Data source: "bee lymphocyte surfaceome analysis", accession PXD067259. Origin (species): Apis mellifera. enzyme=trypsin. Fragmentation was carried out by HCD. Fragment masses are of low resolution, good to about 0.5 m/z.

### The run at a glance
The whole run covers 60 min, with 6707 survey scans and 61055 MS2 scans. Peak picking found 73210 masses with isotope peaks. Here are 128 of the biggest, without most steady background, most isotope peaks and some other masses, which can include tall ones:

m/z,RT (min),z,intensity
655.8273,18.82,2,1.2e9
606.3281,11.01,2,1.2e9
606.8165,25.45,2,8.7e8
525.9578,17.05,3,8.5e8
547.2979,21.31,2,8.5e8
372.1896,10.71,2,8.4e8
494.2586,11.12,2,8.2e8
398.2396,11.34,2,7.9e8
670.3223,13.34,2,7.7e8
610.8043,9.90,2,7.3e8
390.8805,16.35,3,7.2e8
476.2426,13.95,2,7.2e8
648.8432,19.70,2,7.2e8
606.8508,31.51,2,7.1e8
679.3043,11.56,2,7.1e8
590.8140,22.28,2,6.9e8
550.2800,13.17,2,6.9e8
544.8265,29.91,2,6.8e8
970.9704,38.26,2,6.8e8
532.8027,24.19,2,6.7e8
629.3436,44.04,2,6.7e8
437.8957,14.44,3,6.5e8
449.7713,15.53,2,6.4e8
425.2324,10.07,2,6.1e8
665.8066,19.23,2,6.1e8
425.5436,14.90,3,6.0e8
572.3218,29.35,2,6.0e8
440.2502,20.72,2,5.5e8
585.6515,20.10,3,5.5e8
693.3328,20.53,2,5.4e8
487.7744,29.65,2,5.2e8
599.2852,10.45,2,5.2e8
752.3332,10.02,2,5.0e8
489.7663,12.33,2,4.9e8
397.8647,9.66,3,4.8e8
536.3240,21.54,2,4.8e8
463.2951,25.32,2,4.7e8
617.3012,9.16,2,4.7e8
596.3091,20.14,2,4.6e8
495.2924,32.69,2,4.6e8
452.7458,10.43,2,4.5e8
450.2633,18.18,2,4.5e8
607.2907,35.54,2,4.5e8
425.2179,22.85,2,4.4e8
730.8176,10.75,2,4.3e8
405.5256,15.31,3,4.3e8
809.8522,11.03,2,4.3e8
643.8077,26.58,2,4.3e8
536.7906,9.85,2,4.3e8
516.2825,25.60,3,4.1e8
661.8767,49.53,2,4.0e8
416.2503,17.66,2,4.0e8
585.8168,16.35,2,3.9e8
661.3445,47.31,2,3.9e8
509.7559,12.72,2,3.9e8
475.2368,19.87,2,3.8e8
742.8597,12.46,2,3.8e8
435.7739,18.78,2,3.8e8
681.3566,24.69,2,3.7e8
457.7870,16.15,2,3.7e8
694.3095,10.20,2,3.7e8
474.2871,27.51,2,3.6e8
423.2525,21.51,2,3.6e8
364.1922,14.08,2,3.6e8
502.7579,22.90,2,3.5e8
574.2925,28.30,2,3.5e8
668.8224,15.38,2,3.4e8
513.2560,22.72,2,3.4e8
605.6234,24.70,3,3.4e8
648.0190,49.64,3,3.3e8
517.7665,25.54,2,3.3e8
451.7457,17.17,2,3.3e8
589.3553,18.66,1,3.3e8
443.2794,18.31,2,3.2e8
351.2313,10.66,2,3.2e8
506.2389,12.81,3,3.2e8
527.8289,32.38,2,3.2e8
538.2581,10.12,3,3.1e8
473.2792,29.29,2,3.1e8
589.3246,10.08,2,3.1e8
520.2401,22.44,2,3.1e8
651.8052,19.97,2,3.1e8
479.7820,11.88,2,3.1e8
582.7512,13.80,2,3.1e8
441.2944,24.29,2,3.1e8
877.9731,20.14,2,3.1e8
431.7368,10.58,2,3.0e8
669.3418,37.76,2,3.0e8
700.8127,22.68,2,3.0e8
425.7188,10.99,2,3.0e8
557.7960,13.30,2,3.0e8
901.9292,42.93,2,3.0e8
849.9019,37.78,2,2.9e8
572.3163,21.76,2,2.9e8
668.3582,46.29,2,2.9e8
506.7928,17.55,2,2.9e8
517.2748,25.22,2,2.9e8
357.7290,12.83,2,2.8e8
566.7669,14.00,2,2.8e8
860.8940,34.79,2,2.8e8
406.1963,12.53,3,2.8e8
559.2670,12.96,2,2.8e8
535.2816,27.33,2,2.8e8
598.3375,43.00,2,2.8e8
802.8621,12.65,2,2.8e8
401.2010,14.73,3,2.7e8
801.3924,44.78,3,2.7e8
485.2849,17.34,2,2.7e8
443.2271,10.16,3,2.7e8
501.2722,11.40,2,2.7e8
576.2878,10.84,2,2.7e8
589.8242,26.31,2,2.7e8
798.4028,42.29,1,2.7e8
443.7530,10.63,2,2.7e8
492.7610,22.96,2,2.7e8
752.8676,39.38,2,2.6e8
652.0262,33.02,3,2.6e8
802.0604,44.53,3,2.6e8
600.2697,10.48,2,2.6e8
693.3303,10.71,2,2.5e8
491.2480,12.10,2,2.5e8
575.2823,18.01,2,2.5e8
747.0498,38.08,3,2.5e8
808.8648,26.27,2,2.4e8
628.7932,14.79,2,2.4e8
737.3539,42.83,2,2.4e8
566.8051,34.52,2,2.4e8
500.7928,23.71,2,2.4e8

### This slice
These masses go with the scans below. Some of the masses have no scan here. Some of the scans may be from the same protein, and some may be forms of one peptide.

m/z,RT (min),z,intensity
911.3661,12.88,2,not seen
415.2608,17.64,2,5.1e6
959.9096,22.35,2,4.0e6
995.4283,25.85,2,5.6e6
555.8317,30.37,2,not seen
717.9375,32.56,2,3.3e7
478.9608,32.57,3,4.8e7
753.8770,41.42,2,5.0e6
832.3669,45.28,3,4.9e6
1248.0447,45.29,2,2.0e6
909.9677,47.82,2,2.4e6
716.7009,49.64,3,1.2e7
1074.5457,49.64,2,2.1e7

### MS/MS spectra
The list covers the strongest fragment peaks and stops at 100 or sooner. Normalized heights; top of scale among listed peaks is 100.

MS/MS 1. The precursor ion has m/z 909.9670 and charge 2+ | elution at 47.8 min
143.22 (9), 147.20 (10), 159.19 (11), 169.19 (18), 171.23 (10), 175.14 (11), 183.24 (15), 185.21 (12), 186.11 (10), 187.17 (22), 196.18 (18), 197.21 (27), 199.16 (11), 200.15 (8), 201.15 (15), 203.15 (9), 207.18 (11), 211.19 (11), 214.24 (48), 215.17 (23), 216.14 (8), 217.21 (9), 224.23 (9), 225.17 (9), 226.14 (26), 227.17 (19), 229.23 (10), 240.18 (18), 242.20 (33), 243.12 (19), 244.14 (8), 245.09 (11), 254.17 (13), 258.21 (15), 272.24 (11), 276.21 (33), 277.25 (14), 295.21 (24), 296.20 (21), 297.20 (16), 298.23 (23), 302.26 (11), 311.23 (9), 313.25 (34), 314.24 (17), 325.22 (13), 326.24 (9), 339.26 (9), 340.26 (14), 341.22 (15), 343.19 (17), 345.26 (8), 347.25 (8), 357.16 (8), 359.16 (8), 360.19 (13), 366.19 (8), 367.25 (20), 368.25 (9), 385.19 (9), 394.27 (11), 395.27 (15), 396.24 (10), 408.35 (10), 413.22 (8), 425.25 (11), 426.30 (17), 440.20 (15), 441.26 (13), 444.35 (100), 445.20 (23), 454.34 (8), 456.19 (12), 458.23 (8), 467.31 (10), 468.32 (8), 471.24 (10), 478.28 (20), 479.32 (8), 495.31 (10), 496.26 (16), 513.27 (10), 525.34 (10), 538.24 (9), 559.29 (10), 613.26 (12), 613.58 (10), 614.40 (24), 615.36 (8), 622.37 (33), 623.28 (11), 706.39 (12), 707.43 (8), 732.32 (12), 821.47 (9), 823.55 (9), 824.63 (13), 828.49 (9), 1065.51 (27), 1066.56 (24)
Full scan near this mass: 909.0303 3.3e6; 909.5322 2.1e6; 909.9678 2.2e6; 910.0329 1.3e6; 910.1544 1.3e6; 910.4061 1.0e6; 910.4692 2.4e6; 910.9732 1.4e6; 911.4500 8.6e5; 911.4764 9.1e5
Fragment assignments:
  444.35 y4
  214.24 a2
  313.25 b3
  242.20 b2
  276.21 y2
  1065.51 y9
  295.21 b3-H2O
  445.20 y4 iso1
  426.30 y4-H2O
  496.26 b5-NH3
  258.21 y2-H2O
  395.27 b4-NH3
  706.39 y6
  394.27 b4-H2O
  559.29 y5
  495.31 b5-H2O
  147.20 y1
  513.27 b5
  821.47 y7
  224.23 b2-H2O
  347.25 y3
Peptide call: QIAVTLQPFDFDPAEK
Reliability: near certain

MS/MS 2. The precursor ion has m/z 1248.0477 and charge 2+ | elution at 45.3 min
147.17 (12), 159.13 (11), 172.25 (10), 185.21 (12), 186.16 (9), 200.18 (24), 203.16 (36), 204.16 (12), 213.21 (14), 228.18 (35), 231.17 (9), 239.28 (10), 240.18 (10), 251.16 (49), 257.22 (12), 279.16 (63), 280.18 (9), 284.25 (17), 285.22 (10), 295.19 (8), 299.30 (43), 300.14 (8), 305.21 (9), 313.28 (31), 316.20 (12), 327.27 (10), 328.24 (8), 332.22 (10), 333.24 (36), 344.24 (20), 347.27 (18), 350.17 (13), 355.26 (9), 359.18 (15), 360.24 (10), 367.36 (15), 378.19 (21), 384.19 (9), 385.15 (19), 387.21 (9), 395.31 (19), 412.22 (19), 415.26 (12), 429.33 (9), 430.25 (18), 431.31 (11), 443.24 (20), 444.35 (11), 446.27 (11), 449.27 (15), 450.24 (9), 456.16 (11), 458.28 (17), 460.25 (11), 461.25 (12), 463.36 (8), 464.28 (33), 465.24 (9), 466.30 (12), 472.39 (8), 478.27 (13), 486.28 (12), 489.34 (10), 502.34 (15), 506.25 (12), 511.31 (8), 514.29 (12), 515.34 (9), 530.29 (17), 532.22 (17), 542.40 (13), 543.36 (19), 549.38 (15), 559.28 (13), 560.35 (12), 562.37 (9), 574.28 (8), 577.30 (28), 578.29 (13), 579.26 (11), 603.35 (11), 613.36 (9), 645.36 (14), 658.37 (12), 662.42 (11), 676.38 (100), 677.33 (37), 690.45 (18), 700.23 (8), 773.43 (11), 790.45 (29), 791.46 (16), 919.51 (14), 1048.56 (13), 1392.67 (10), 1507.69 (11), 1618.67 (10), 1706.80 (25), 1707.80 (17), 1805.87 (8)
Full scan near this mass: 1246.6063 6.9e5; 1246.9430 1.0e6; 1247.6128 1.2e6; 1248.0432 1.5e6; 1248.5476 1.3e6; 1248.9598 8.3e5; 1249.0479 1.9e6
Fragment assignments:
  676.38 y5
  279.16 b2
  251.16 a2
  677.33 y5 iso1
  333.24 y2
  464.28 y3
  790.45 y6
  577.30 b5
  1706.80 y14
  378.19 b3
  690.45 b6
  1707.80 y14 iso1
  791.46 y6 iso1
  549.38 a5
  919.51 y7
  578.29 b5 iso1
  559.28 b5-H2O
  350.17 a3
  478.27 a4
  1048.56 y8
  506.25 b4
  147.17 y1
  316.20 y2-NH3
  658.37 y5-H2O
  579.26 y4
  662.42 a6
  159.13 W immonium
  1507.69 y12
  446.27 y3-H2O
  1392.67 y11
  1618.67 y13-NH3
  489.34 b4-NH3
  465.24 y3 iso1
  1805.87 y15
Peptide call: FMVQALVAQDNDDEENPDMWK
Reliability: near certain

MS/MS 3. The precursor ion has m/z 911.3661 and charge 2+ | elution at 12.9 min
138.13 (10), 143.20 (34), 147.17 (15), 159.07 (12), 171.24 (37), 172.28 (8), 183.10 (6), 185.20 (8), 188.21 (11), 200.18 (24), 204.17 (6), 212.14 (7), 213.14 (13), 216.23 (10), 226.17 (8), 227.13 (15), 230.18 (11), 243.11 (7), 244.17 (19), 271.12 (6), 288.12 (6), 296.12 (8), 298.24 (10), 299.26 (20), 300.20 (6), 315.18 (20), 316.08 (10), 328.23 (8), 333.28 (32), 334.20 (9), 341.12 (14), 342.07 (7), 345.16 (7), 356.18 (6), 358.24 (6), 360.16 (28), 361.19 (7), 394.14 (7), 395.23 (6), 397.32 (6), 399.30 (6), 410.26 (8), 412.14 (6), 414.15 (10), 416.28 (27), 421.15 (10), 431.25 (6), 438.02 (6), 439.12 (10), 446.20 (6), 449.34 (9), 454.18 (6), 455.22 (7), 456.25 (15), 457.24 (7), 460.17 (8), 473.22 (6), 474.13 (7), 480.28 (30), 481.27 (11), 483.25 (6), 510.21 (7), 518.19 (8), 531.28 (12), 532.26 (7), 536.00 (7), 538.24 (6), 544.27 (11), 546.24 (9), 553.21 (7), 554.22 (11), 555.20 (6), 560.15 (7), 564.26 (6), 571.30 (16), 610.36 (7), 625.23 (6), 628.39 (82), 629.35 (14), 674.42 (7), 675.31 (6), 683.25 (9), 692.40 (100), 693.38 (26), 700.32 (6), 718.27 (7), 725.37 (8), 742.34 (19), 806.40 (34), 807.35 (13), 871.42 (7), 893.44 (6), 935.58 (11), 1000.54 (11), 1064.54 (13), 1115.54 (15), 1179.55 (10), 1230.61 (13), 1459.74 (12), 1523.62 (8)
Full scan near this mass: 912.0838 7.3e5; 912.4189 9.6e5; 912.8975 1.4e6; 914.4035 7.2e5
Fragment assignments:
  692.40 y5
  171.24 b2
  143.20 a2
  806.40 y6
  333.28 y2
  480.28 y3
  693.38 y5 iso1
  315.18 y2-H2O
  299.26 b3
  147.17 y1
  1064.54 y8
  807.35 y6 iso1
  159.07 W immonium
  481.27 y3 iso1
  935.58 y7
  1179.55 y9
  414.15 b4
  1523.62 y12
  674.42 y5-H2O
  510.21 b5-H2O
  625.23 b6-H2O
  397.32 b4-NH3
Peptide call: VAQDNDDEENPDM[+15.9949]WK
Reliability: near certain

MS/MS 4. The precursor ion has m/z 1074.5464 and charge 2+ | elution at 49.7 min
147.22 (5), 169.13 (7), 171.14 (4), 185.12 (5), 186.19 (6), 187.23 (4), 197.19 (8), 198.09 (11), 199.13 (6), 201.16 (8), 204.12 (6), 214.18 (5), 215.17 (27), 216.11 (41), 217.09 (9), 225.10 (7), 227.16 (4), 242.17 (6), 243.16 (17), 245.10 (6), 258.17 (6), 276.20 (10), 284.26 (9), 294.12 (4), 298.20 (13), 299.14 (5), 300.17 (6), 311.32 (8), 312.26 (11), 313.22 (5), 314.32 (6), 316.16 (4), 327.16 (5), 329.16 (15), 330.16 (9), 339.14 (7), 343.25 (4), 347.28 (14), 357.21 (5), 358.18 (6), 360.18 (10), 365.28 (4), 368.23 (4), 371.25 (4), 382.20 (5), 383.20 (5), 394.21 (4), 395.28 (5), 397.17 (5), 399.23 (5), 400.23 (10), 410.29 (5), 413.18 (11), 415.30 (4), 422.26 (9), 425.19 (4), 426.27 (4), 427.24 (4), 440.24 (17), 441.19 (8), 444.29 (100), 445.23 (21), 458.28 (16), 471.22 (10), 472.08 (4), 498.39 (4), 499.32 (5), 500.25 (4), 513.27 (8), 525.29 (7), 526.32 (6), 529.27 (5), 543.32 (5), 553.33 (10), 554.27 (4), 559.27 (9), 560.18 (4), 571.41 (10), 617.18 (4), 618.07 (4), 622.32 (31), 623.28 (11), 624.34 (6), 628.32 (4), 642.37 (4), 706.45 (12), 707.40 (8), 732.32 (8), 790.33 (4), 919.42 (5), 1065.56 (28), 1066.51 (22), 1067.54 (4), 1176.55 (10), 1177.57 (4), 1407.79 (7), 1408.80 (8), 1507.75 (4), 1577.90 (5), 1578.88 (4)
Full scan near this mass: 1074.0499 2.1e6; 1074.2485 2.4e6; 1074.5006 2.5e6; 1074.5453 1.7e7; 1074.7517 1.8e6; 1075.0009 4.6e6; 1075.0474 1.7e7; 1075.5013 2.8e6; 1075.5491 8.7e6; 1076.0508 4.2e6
Compared with scan 1, this peptide measures about 329.16 Da heavier. The peaks in common include that scan's y1, y2, y3, y4, y5 and y6. Shifted by that mass: scan 1's b2 to 571.41 (b5 here), b3 to 642.37 (b6 here).
Fragment assignments:
  444.29 y4
  215.17 a2
  445.23 y4 iso1
  440.24 b4-H2O
  243.16 b2
  458.28 b4
  329.16 y3-H2O
  347.28 y3
  706.45 y6
  312.26 b3-H2O
  553.33 b5-H2O
  276.20 y2
  1176.55 y10-NH3
  571.41 b5
  559.27 y5
  1407.79 y12
  225.10 b2-H2O
  258.17 y2-H2O
  1577.90 y14
  147.22 y1
  543.32 a5
  642.37 b6
  1177.57 y10-NH3 iso1
  560.18 y5 iso1
  1578.88 y14 iso1
Peptide call: EISQIAVTLQPFDFDPAEK
Reliability: near certain

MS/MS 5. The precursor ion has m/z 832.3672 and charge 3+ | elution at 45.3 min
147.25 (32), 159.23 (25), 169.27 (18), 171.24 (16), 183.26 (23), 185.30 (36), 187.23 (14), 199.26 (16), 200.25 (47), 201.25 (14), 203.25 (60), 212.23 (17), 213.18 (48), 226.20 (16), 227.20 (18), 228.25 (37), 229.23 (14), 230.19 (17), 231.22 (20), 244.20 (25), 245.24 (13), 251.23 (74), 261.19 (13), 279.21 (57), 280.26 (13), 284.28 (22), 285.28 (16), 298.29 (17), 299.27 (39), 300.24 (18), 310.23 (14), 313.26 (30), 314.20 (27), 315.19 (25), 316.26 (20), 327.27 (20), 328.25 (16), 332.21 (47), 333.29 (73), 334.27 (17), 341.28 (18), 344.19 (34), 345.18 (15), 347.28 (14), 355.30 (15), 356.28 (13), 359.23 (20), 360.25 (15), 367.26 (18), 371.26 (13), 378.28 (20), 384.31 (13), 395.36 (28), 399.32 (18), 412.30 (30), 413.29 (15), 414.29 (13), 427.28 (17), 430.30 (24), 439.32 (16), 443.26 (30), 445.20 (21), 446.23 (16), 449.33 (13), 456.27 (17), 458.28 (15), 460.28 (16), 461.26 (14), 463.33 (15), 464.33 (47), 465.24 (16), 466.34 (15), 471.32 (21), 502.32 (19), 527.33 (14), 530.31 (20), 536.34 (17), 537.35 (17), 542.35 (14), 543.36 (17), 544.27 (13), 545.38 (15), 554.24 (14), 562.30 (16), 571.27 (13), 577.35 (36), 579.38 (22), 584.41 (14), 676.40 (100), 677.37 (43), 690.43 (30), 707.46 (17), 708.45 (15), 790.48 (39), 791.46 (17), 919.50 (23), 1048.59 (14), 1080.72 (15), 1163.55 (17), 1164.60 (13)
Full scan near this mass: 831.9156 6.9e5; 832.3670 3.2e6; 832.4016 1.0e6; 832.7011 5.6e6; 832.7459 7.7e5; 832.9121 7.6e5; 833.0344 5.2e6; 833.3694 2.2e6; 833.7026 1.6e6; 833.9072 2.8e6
The same neutral mass as scan 2, at another charge and at about the same time. Shared peaks include that scan's y1, y2, y3, y4, y5, y6, y7 and y8.
Fragment assignments:
  676.40 y5
  251.23 a2
  333.29 y2
  279.21 b2
  464.33 y3
  677.37 y5 iso1
  790.48 y6
  577.35 b5
  147.25 y1
  690.43 b6
  159.23 W immonium
  919.50 y7
  579.38 y4
  378.28 b3
  791.46 y6 iso1
  1163.55 y9
  562.30 y4-NH3
  465.24 y3 iso1
  1048.59 y8
  261.19 b2-H2O
  1164.60 y9 iso1
Peptide call: FMVQALVAQDNDDEENPDMWK
Reliability: near certain

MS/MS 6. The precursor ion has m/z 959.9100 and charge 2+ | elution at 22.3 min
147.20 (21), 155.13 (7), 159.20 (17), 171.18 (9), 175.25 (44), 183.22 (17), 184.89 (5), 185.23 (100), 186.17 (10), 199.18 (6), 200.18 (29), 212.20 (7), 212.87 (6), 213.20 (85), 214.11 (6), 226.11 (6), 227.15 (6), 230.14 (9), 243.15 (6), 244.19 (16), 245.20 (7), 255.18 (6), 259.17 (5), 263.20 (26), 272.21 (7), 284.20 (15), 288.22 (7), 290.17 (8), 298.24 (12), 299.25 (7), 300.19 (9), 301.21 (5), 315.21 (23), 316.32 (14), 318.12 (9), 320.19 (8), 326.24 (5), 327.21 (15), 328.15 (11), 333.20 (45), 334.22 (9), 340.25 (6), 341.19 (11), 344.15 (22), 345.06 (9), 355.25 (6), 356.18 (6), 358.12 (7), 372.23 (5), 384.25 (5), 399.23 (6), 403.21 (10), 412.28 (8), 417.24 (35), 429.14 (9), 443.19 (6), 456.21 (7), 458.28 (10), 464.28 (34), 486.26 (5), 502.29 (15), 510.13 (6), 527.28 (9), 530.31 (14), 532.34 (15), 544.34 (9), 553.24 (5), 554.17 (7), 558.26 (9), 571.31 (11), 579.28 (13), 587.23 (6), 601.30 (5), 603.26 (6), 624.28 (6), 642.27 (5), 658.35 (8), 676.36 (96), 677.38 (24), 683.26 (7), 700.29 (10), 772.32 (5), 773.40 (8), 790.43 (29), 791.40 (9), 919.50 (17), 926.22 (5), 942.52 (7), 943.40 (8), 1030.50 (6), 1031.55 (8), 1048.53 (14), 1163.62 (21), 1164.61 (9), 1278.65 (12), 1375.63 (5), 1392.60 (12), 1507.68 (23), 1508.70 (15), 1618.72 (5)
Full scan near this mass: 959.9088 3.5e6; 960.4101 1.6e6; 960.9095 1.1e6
Compared with scan 5, this peptide measures about 576.27 Da lighter. The peaks in common include scan 5's y2, y3, y4, y5, y6, y7, y8 and y9.
Fragment assignments:
  185.23 a2
  676.36 y5
  213.20 b2
  333.20 y2
  464.28 y3
  790.43 y6
  677.38 y5 iso1
  1507.68 y12
  315.21 y2-H2O
  147.20 y1
  1163.62 y9
  159.20 W immonium
  919.50 y7
  284.20 b3
  1508.70 y12 iso1
  1048.53 y8
  579.28 y4
  1392.60 y11
  1278.65 y10
  791.40 y6 iso1
  527.28 b5
  1164.61 y9 iso1
  658.35 y5-H2O
  1031.55 y8-NH3
  412.28 b4
  773.40 y6-NH3
  624.28 b6-NH3
  1030.50 y8-H2O
  772.32 y6-H2O
  1618.72 y13-NH3
  1375.63 y11-NH3
  384.25 a4
Peptide call: LVAQDNDDEENPDMWK
Reliability: near certain

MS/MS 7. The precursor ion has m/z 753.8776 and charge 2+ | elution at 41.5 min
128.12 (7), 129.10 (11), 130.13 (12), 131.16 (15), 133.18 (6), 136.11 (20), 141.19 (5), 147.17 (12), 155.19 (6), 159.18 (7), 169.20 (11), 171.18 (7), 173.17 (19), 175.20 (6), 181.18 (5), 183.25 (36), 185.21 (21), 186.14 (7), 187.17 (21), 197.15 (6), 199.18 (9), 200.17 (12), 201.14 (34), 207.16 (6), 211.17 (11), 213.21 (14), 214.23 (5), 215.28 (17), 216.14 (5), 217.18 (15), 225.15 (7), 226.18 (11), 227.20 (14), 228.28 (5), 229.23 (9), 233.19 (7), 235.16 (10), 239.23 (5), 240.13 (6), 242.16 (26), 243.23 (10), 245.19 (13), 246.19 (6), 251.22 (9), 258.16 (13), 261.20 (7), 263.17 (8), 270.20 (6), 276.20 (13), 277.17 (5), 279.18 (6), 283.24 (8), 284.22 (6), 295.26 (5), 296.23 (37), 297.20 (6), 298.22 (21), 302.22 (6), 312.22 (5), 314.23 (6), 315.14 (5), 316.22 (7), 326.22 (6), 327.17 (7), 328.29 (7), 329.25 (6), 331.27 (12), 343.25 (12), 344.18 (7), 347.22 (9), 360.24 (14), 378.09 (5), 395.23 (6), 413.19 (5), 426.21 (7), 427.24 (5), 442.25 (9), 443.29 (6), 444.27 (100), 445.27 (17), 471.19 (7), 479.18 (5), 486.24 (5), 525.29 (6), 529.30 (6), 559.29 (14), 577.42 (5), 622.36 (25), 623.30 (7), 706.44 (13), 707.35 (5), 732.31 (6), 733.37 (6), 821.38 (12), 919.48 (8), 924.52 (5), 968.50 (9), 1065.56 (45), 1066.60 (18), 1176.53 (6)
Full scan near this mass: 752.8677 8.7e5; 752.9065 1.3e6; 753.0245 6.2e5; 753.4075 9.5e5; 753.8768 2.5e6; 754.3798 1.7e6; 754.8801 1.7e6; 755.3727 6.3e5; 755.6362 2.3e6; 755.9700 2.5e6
Compared with scan 1, the neutral mass is about 312.18 Da lighter. The peaks in common include scan 1's y1, y2, y3, y4, y5, y6, y7 and y9. Shifted by that mass: that scan's b5 to 201.14 (b2 here).
Fragment assignments:
  444.27 y4
  1065.56 y9
  296.23 b3-H2O
  183.25 b2-H2O
  201.14 b2
  173.17 a2
  1066.60 y9 iso1
  445.27 y4 iso1
  559.29 y5
  276.20 y2
  258.16 y2-H2O
  706.44 y6
  147.17 y1
  130.13 y1-NH3
  821.38 y7
  129.10 y1-H2O
  442.25 b4
  968.50 y8
  347.22 y3
  426.21 y4-H2O
  1176.53 y10-NH3
  314.23 b3
  707.35 y6 iso1
Peptide call: VTLQPFDFDPAEK
Reliability: near certain

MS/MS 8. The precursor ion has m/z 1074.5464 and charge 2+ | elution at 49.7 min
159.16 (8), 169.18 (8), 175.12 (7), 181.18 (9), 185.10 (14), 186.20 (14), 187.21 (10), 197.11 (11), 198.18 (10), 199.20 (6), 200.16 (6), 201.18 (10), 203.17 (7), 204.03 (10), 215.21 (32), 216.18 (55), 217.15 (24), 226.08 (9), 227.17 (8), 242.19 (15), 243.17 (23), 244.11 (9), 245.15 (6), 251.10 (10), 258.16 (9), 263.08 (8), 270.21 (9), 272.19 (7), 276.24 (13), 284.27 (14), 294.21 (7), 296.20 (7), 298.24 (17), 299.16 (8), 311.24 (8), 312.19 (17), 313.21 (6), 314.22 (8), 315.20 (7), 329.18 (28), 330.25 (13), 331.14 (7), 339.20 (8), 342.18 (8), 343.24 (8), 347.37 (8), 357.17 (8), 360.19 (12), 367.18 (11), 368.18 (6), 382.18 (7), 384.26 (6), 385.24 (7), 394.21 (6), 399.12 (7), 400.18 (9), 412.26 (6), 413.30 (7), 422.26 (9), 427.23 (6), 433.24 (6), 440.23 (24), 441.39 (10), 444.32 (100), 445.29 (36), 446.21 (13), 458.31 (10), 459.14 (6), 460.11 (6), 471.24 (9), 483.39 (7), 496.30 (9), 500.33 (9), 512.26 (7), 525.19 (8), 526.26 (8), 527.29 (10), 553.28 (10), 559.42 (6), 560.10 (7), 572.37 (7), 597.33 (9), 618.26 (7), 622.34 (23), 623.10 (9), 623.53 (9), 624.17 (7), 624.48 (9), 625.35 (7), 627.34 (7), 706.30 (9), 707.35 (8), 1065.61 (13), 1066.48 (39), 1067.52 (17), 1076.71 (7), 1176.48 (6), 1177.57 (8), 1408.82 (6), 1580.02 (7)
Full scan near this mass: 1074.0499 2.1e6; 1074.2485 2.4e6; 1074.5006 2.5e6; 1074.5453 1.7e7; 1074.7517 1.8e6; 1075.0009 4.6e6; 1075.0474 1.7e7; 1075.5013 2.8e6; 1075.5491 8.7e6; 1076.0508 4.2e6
The same precursor as scan 4 and at about the same time. Shared peaks include that scan's b2, b4, y2, y3, y4, y5 and y6.
Fragment assignments:
  444.32 y4
  1066.48 precursor-NH3²⁺
  445.29 y4 iso1
  215.21 a2
  329.18 y3-H2O
  440.23 b4-H2O
  243.17 b2
  312.19 b3-H2O
  276.24 y2
  458.31 b4
  553.28 b5-H2O
  624.48 b6-H2O
  258.16 y2-H2O
  597.33 y10²⁺
  706.30 y6
  347.37 y3
  427.23 y4-NH3
  559.42 y5
Peptide call: EISQIAVTLQPFDFDPAEK
Reliability: near certain

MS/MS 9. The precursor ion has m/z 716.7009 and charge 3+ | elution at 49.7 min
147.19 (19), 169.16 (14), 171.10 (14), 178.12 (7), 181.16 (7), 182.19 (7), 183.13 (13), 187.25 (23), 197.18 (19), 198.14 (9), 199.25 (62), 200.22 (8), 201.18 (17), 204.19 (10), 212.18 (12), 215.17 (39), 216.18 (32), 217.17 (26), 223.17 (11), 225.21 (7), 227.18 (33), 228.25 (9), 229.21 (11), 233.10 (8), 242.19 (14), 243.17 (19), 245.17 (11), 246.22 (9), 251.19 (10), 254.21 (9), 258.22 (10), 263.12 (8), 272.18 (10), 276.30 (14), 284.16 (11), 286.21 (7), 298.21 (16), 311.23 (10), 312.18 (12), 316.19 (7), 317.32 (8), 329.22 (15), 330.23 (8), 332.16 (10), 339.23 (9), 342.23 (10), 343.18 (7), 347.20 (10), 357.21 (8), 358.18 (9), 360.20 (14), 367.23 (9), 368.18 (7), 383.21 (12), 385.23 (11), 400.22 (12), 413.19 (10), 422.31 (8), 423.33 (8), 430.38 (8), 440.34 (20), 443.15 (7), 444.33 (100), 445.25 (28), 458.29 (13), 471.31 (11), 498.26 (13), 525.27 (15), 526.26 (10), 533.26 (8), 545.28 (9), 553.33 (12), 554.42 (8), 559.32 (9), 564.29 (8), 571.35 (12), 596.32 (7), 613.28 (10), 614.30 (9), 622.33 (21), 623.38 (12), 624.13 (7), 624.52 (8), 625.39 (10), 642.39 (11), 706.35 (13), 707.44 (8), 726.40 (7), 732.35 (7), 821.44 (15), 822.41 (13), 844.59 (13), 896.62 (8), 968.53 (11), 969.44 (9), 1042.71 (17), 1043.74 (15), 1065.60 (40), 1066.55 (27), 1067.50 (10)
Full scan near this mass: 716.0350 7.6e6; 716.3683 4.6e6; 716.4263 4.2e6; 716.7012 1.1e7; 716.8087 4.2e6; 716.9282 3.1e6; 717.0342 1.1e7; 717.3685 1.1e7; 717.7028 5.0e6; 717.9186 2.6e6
Same neutral mass as scan 4, at another charge and at about the same time. Shared peaks include scan 4's b5, b6, y1, y2, y3, y4, y5 and y6.
Fragment assignments:
  444.33 y4
  1065.60 y9
  215.17 a2
  445.25 y4 iso1
  1066.55 y9 iso1
  243.17 b2
  147.19 y1
  821.44 y7
  329.22 y3-H2O
  276.30 y2
  706.35 y6
  458.29 b4
  312.18 b3-H2O
  553.33 b5-H2O
  571.35 b5
  968.53 y8
  642.39 b6
  258.22 y2-H2O
  347.20 y3
  625.39 b6-NH3
  969.44 y8 iso1
  559.32 y5
  533.26 y9²⁺
  707.44 y6 iso1
  286.21 b5²⁺
  225.21 b2-H2O
Peptide call: EISQIAVTLQPFDFDPAEK
Reliability: near certain

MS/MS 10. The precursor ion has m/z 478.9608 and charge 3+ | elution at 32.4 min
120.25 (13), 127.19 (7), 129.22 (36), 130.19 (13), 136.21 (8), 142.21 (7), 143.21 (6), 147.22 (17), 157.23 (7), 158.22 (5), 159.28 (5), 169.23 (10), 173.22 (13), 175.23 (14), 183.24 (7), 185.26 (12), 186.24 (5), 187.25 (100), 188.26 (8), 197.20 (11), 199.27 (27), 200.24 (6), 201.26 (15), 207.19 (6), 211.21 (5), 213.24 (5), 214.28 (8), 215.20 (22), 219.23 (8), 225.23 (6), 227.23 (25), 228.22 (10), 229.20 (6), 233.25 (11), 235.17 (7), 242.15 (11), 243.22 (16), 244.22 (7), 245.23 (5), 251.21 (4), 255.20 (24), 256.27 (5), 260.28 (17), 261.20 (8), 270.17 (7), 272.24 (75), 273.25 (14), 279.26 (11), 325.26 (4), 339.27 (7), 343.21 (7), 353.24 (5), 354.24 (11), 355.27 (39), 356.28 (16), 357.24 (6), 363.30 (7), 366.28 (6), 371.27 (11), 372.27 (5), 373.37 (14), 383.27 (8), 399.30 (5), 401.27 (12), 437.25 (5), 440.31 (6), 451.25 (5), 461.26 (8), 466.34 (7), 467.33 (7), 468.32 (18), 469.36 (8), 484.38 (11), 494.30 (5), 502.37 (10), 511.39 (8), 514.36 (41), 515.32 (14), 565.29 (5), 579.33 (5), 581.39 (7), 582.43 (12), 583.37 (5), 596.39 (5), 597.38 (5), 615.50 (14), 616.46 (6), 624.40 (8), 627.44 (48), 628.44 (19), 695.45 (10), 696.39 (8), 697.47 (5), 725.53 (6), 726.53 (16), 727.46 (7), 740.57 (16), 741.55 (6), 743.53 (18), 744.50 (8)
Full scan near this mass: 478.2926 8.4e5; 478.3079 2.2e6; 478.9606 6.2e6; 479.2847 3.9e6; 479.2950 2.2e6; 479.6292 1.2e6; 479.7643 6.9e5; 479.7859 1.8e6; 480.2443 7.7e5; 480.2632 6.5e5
Fragment assignments:
  272.24 y2
  627.44 y5
  514.36 y4
  255.20 y2-NH3
  628.44 y5 iso1
  740.57 y6
  201.26 y3²⁺
  515.32 y4 iso1
  175.23 y1
  401.27 y3
  582.43 b5 or b10²⁺
  695.45 b6
  383.27 y3-H2O
  461.26 b8²⁺
  741.55 y6 iso1
  211.21 b2-NH3
  437.25 b4-NH3
  325.26 b3
Peptide call: VKPEQILIIEPR
Reliability: near certain

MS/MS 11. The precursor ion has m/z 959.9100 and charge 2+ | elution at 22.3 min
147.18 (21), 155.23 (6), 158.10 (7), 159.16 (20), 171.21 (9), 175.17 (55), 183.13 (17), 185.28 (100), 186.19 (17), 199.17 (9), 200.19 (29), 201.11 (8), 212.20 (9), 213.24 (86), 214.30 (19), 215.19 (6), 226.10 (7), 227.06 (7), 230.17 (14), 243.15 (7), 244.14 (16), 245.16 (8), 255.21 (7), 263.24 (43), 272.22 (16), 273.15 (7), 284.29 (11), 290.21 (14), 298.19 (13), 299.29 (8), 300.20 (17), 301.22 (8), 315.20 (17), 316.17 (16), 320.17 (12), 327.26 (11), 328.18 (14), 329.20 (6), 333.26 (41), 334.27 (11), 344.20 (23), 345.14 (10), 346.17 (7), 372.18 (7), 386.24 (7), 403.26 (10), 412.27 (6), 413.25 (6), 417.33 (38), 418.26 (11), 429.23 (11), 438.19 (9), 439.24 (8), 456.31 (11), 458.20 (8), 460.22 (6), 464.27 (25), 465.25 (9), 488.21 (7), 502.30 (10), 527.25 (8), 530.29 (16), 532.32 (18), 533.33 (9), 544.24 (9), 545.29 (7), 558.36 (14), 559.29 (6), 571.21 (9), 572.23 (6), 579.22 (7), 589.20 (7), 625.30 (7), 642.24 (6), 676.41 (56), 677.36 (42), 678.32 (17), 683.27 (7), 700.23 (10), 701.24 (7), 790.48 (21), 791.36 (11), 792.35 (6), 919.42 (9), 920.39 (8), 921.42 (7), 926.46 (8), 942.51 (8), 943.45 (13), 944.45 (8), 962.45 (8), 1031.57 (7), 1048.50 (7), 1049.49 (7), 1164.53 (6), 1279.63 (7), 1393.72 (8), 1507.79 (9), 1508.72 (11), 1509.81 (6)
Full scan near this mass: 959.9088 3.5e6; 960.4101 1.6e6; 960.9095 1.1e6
The same precursor as scan 6 and at about the same time. Shared peaks include scan 6's y1, y2, y3, y4, y5, y6, y7 and y8.
Fragment assignments:
  185.28 a2
  213.24 b2
  676.41 y5
  333.26 y2
  464.27 y3
  147.18 y1
  790.48 y6
  159.16 W immonium
  315.20 y2-H2O
  791.36 y6 iso1
  284.29 b3
  465.25 y3 iso1
  919.42 y7
  527.25 b5
  579.22 y4
  1048.50 y8
  1031.57 y8-NH3
  412.27 b4
Peptide call: LVAQDNDDEENPDMWK
Reliability: near certain

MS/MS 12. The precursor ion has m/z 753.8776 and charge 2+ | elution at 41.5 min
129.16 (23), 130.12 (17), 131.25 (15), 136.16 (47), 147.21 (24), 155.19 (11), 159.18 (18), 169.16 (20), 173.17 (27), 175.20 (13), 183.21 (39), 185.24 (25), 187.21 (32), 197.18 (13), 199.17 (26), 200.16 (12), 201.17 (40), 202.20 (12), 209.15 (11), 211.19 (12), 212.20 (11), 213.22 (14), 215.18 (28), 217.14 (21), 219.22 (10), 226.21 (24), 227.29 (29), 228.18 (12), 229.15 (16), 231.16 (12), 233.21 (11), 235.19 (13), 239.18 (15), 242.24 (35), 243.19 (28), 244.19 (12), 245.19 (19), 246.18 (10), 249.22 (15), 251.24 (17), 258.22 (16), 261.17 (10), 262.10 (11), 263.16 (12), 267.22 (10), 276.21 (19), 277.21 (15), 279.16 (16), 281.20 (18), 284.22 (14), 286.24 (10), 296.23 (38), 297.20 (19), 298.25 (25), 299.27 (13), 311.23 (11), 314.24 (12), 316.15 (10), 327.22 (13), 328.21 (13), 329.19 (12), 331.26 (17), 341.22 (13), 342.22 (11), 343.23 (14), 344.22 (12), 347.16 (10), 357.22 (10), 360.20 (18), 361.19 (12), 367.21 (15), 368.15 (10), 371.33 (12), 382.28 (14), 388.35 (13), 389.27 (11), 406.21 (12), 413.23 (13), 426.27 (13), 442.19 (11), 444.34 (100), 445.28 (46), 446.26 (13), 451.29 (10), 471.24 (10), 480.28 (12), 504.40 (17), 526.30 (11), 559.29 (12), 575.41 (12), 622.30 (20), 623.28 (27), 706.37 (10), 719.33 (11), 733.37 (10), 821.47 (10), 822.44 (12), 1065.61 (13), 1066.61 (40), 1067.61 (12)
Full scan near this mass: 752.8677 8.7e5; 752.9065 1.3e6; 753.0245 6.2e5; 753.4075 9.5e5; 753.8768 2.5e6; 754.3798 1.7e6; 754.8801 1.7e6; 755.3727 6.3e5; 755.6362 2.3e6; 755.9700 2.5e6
The same precursor as scan 7 and at about the same time. Shared peaks include that scan's y1, y2, y3, y4, y5, y6, y7 and y9.
Fragment assignments:
  444.34 y4
  201.17 b2
  183.21 b2-H2O
  296.23 b3-H2O
  173.17 a2
  147.21 y1
  129.16 y1-H2O
  276.21 y2
  1065.61 y9
  314.24 b3
  559.29 y5
  442.19 b4
  286.24 a3
  821.47 y7
  706.37 y6
  347.16 y3
Peptide call: VTLQPFDFDPAEK
Reliability: near certain

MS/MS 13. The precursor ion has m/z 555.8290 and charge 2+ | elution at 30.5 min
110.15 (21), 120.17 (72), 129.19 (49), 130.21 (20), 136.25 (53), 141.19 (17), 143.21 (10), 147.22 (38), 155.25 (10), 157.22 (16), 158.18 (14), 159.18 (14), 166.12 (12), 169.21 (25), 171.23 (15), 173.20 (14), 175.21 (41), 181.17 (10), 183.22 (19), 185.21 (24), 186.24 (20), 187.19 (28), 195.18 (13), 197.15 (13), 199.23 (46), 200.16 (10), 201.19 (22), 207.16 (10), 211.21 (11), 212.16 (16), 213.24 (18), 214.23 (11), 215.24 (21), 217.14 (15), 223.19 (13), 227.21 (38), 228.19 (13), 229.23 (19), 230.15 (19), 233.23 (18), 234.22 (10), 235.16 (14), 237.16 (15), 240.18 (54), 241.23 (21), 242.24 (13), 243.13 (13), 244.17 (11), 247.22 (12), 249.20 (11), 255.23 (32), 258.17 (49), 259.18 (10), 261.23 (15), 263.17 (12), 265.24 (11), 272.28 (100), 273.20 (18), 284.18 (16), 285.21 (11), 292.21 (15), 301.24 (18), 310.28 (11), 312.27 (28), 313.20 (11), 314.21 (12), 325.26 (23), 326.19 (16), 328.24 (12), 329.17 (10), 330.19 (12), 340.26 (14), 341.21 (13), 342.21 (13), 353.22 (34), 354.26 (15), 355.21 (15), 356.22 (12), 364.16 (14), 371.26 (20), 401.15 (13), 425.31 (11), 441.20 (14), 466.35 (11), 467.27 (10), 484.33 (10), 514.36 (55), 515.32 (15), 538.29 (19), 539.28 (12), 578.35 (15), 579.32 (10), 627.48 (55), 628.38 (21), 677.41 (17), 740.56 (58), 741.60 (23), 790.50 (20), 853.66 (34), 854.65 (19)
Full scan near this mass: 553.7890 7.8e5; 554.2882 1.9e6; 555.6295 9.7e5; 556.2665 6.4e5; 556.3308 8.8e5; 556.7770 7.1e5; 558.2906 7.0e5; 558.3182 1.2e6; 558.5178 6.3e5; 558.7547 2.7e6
Against scan 10, the neutral mass is about 324.22 Da lighter. The peaks in common include that scan's y1, y2, y4, y5 and y6. Shifted by that mass: that scan's b6 to 371.26 (b3 here).
Fragment assignments:
  272.28 y2
  740.56 y6
  514.36 y4
  627.48 y5
  240.18 b2-H2O
  258.17 b2
  175.21 y1
  353.22 b3-H2O
  853.66 y7
  255.23 y2-NH3
  741.60 y6 iso1
  628.38 y5 iso1
  371.26 b3
  854.65 y7 iso1
  157.22 y1-H2O
  515.32 y4 iso1
  466.35 b4-H2O
  484.33 b4
Peptide call: EQILIIEPR
Reliability: near certain

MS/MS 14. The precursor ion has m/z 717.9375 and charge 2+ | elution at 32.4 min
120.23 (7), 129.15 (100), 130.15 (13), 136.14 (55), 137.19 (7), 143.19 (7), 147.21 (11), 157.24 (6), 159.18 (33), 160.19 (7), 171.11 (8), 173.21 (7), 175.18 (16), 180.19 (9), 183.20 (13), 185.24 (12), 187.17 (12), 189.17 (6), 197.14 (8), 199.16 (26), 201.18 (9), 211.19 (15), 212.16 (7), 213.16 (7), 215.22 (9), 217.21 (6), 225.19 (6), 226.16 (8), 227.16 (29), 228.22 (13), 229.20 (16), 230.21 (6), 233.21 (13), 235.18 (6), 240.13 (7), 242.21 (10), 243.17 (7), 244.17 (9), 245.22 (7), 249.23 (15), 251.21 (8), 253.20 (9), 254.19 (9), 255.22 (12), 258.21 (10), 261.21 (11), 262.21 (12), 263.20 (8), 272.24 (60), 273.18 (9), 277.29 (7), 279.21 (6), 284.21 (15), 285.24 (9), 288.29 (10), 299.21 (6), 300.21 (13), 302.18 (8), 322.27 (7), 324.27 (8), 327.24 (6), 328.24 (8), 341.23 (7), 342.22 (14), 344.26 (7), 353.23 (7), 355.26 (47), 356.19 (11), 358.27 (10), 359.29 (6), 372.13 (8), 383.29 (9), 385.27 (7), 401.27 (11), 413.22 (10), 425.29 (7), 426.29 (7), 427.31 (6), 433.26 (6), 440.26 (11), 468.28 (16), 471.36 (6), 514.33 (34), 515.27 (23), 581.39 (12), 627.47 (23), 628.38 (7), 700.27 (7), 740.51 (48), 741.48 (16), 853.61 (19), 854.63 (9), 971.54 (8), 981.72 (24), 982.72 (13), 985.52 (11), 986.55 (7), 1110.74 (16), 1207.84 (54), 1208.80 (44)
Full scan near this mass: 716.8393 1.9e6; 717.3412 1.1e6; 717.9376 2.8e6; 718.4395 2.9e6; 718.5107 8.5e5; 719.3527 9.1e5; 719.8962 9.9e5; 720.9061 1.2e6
The same neutral mass as scan 10, in a different charge state and at about the same time. Shared peaks include scan 10's y1, y2, y3, y4, y5 and y6.
Fragment assignments:
  272.24 y2
  1207.84 y10
  740.51 y6
  1208.80 y10 iso1
  514.33 y4
  981.72 y8
  627.47 y5
  853.61 y7
  741.48 y6 iso1
  175.18 y1
  1110.74 y9
  211.19 b2-NH3
  228.22 b2
  982.72 y8 iso1
  255.22 y2-NH3
  401.27 y3
  854.63 y7 iso1
  254.19 y2-H2O
  383.29 y3-H2O
  628.38 y5 iso1
  157.24 y1-H2O
Peptide call: VKPEQILIIEPR
Reliability: near certain

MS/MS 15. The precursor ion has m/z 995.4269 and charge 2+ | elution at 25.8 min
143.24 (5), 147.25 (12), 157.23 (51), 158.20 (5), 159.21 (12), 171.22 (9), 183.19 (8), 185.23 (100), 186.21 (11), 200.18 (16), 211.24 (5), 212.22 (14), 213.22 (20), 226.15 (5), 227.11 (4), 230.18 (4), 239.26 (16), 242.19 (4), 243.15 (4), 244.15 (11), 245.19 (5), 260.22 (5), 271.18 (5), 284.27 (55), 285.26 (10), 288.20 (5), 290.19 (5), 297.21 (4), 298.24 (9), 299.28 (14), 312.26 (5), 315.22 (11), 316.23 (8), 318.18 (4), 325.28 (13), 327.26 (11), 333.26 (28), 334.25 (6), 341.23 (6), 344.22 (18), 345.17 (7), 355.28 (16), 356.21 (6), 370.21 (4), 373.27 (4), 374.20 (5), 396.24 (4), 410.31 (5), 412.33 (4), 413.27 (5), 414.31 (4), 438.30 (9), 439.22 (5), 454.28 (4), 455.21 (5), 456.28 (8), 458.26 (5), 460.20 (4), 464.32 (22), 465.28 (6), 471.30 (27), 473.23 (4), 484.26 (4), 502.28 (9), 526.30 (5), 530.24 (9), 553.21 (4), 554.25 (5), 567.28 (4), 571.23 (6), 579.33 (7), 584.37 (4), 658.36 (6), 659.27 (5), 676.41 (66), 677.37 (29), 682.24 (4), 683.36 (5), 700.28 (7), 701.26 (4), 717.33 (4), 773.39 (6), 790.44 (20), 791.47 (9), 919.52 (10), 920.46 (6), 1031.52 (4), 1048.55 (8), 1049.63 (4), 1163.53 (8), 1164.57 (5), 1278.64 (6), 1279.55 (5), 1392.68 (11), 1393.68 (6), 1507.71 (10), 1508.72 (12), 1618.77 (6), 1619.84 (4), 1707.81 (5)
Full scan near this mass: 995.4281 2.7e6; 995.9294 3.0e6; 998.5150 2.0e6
Against scan 6, this peptide measures about 71.03 Da heavier. The peaks in common include scan 6's y5, y6, y7, y8, y9, y10, y11 and y12. Shifted by that mass: that scan's b2 to 284.27 (b3 here), b3 to 355.28 (b4 here).
Fragment assignments:
  185.23 b2
  676.41 y5
  284.27 b3
  157.23 a2
  677.37 y5 iso1
  333.26 y2
  464.32 y3
  790.44 y6
  355.28 b4
  159.21 W immonium
  1508.72 b14-H2O
  147.25 y1
  315.22 y2-H2O
  327.26 a4
  1392.68 y11
  1507.71 y12
  919.52 y7
  791.47 y6 iso1
  1048.55 y8
  1163.53 y9
  579.33 y4
  920.46 y7 iso1
  773.39 y6-NH3
  1278.64 y10
  1618.77 y13-NH3
  658.36 y5-H2O
  1164.57 y9 iso1
  1279.55 y10 iso1
  1619.84 y13-NH3 iso1
  1049.63 y8 iso1
  1031.52 y8-NH3
Peptide call: ALVAQDNDDEENPDMWK
Reliability: near certain

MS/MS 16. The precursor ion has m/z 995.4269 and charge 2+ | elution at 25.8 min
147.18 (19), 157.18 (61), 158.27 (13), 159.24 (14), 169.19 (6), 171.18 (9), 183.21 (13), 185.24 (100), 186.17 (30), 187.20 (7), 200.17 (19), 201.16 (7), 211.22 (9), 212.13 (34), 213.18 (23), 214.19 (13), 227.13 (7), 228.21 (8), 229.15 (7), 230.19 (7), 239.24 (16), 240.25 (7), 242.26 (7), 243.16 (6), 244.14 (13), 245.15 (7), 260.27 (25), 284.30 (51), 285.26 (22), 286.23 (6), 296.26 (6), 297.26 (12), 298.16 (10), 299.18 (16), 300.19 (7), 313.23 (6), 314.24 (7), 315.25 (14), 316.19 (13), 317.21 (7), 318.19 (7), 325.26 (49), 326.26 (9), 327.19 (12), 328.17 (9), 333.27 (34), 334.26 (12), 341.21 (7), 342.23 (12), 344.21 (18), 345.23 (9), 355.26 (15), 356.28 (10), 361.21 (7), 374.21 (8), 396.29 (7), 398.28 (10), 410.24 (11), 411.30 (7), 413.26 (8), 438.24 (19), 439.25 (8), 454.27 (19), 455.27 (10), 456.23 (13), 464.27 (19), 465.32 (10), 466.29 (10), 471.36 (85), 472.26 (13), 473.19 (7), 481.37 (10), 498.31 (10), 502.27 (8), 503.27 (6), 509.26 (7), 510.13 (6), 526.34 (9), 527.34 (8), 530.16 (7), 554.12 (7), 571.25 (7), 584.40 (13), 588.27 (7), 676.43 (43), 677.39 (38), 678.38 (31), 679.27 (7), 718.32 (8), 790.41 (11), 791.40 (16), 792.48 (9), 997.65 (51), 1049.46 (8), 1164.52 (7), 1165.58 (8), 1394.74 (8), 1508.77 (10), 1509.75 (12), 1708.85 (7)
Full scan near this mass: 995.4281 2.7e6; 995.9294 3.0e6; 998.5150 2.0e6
Same precursor as scan 15 and at about the same time. Recurring here: that scan's b2, b3, b4, y1, y2, y3, y5 and y6.
Fragment assignments:
  185.24 b2
  157.18 a2
  284.30 b3
  676.43 y5
  333.27 y2
  147.18 y1
  464.27 y3
  355.26 b4
  159.24 W immonium
  315.25 y2-H2O
  1509.75 b14-NH3
  790.41 y6
  1508.77 b14-H2O
Peptide call: ALVAQDNDDEENPDMWK
Reliability: near certain

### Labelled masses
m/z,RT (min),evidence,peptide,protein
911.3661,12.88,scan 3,VAQDNDDEENPDM[+15.9949]WK,Vesicle-associated membrane protein-associated protein B (A0A7M7R435)
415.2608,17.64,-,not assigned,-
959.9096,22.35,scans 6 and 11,LVAQDNDDEENPDMWK,Vesicle-associated membrane protein-associated protein B (A0A7M7R435)
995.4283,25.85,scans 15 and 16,ALVAQDNDDEENPDMWK,Vesicle-associated membrane protein-associated protein B (A0A7M7R435)
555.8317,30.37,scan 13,EQILIIEPR,Vesicle-associated membrane protein-associated protein B (A0A7M7R435)
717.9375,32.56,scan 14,VKPEQILIIEPR,Vesicle-associated membrane protein-associated protein B (A0A7M7R435)
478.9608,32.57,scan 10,VKPEQILIIEPR,Vesicle-associated membrane protein-associated protein B (A0A7M7R435)
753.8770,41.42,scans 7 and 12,VTLQPFDFDPAEK,Vesicle-associated membrane protein-associated protein B (A0A7M7R435)
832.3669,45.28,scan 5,FMVQALVAQDNDDEENPDMWK,Vesicle-associated membrane protein-associated protein B (A0A7M7R435)
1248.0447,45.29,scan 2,FMVQALVAQDNDDEENPDMWK,Vesicle-associated membrane protein-associated protein B (A0A7M7R435)
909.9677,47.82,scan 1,QIAVTLQPFDFDPAEK,Vesicle-associated membrane protein-associated protein B (A0A7M7R435)
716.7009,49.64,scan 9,EISQIAVTLQPFDFDPAEK,Vesicle-associated membrane protein-associated protein B (A0A7M7R435)
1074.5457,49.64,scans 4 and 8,EISQIAVTLQPFDFDPAEK,Vesicle-associated membrane protein-associated protein B (A0A7M7R435)

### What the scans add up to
- Scans 1, 2, 3, 4, 5, 6, 7, 8, 9, 10, 11, 12, 13, 14, 15 and 16: 9 peptides of Vesicle-associated membrane protein-associated protein B (409934, A0A7M7R435). These scans cover residues 2-13, 66-84 and 89-109 of its 249 residues.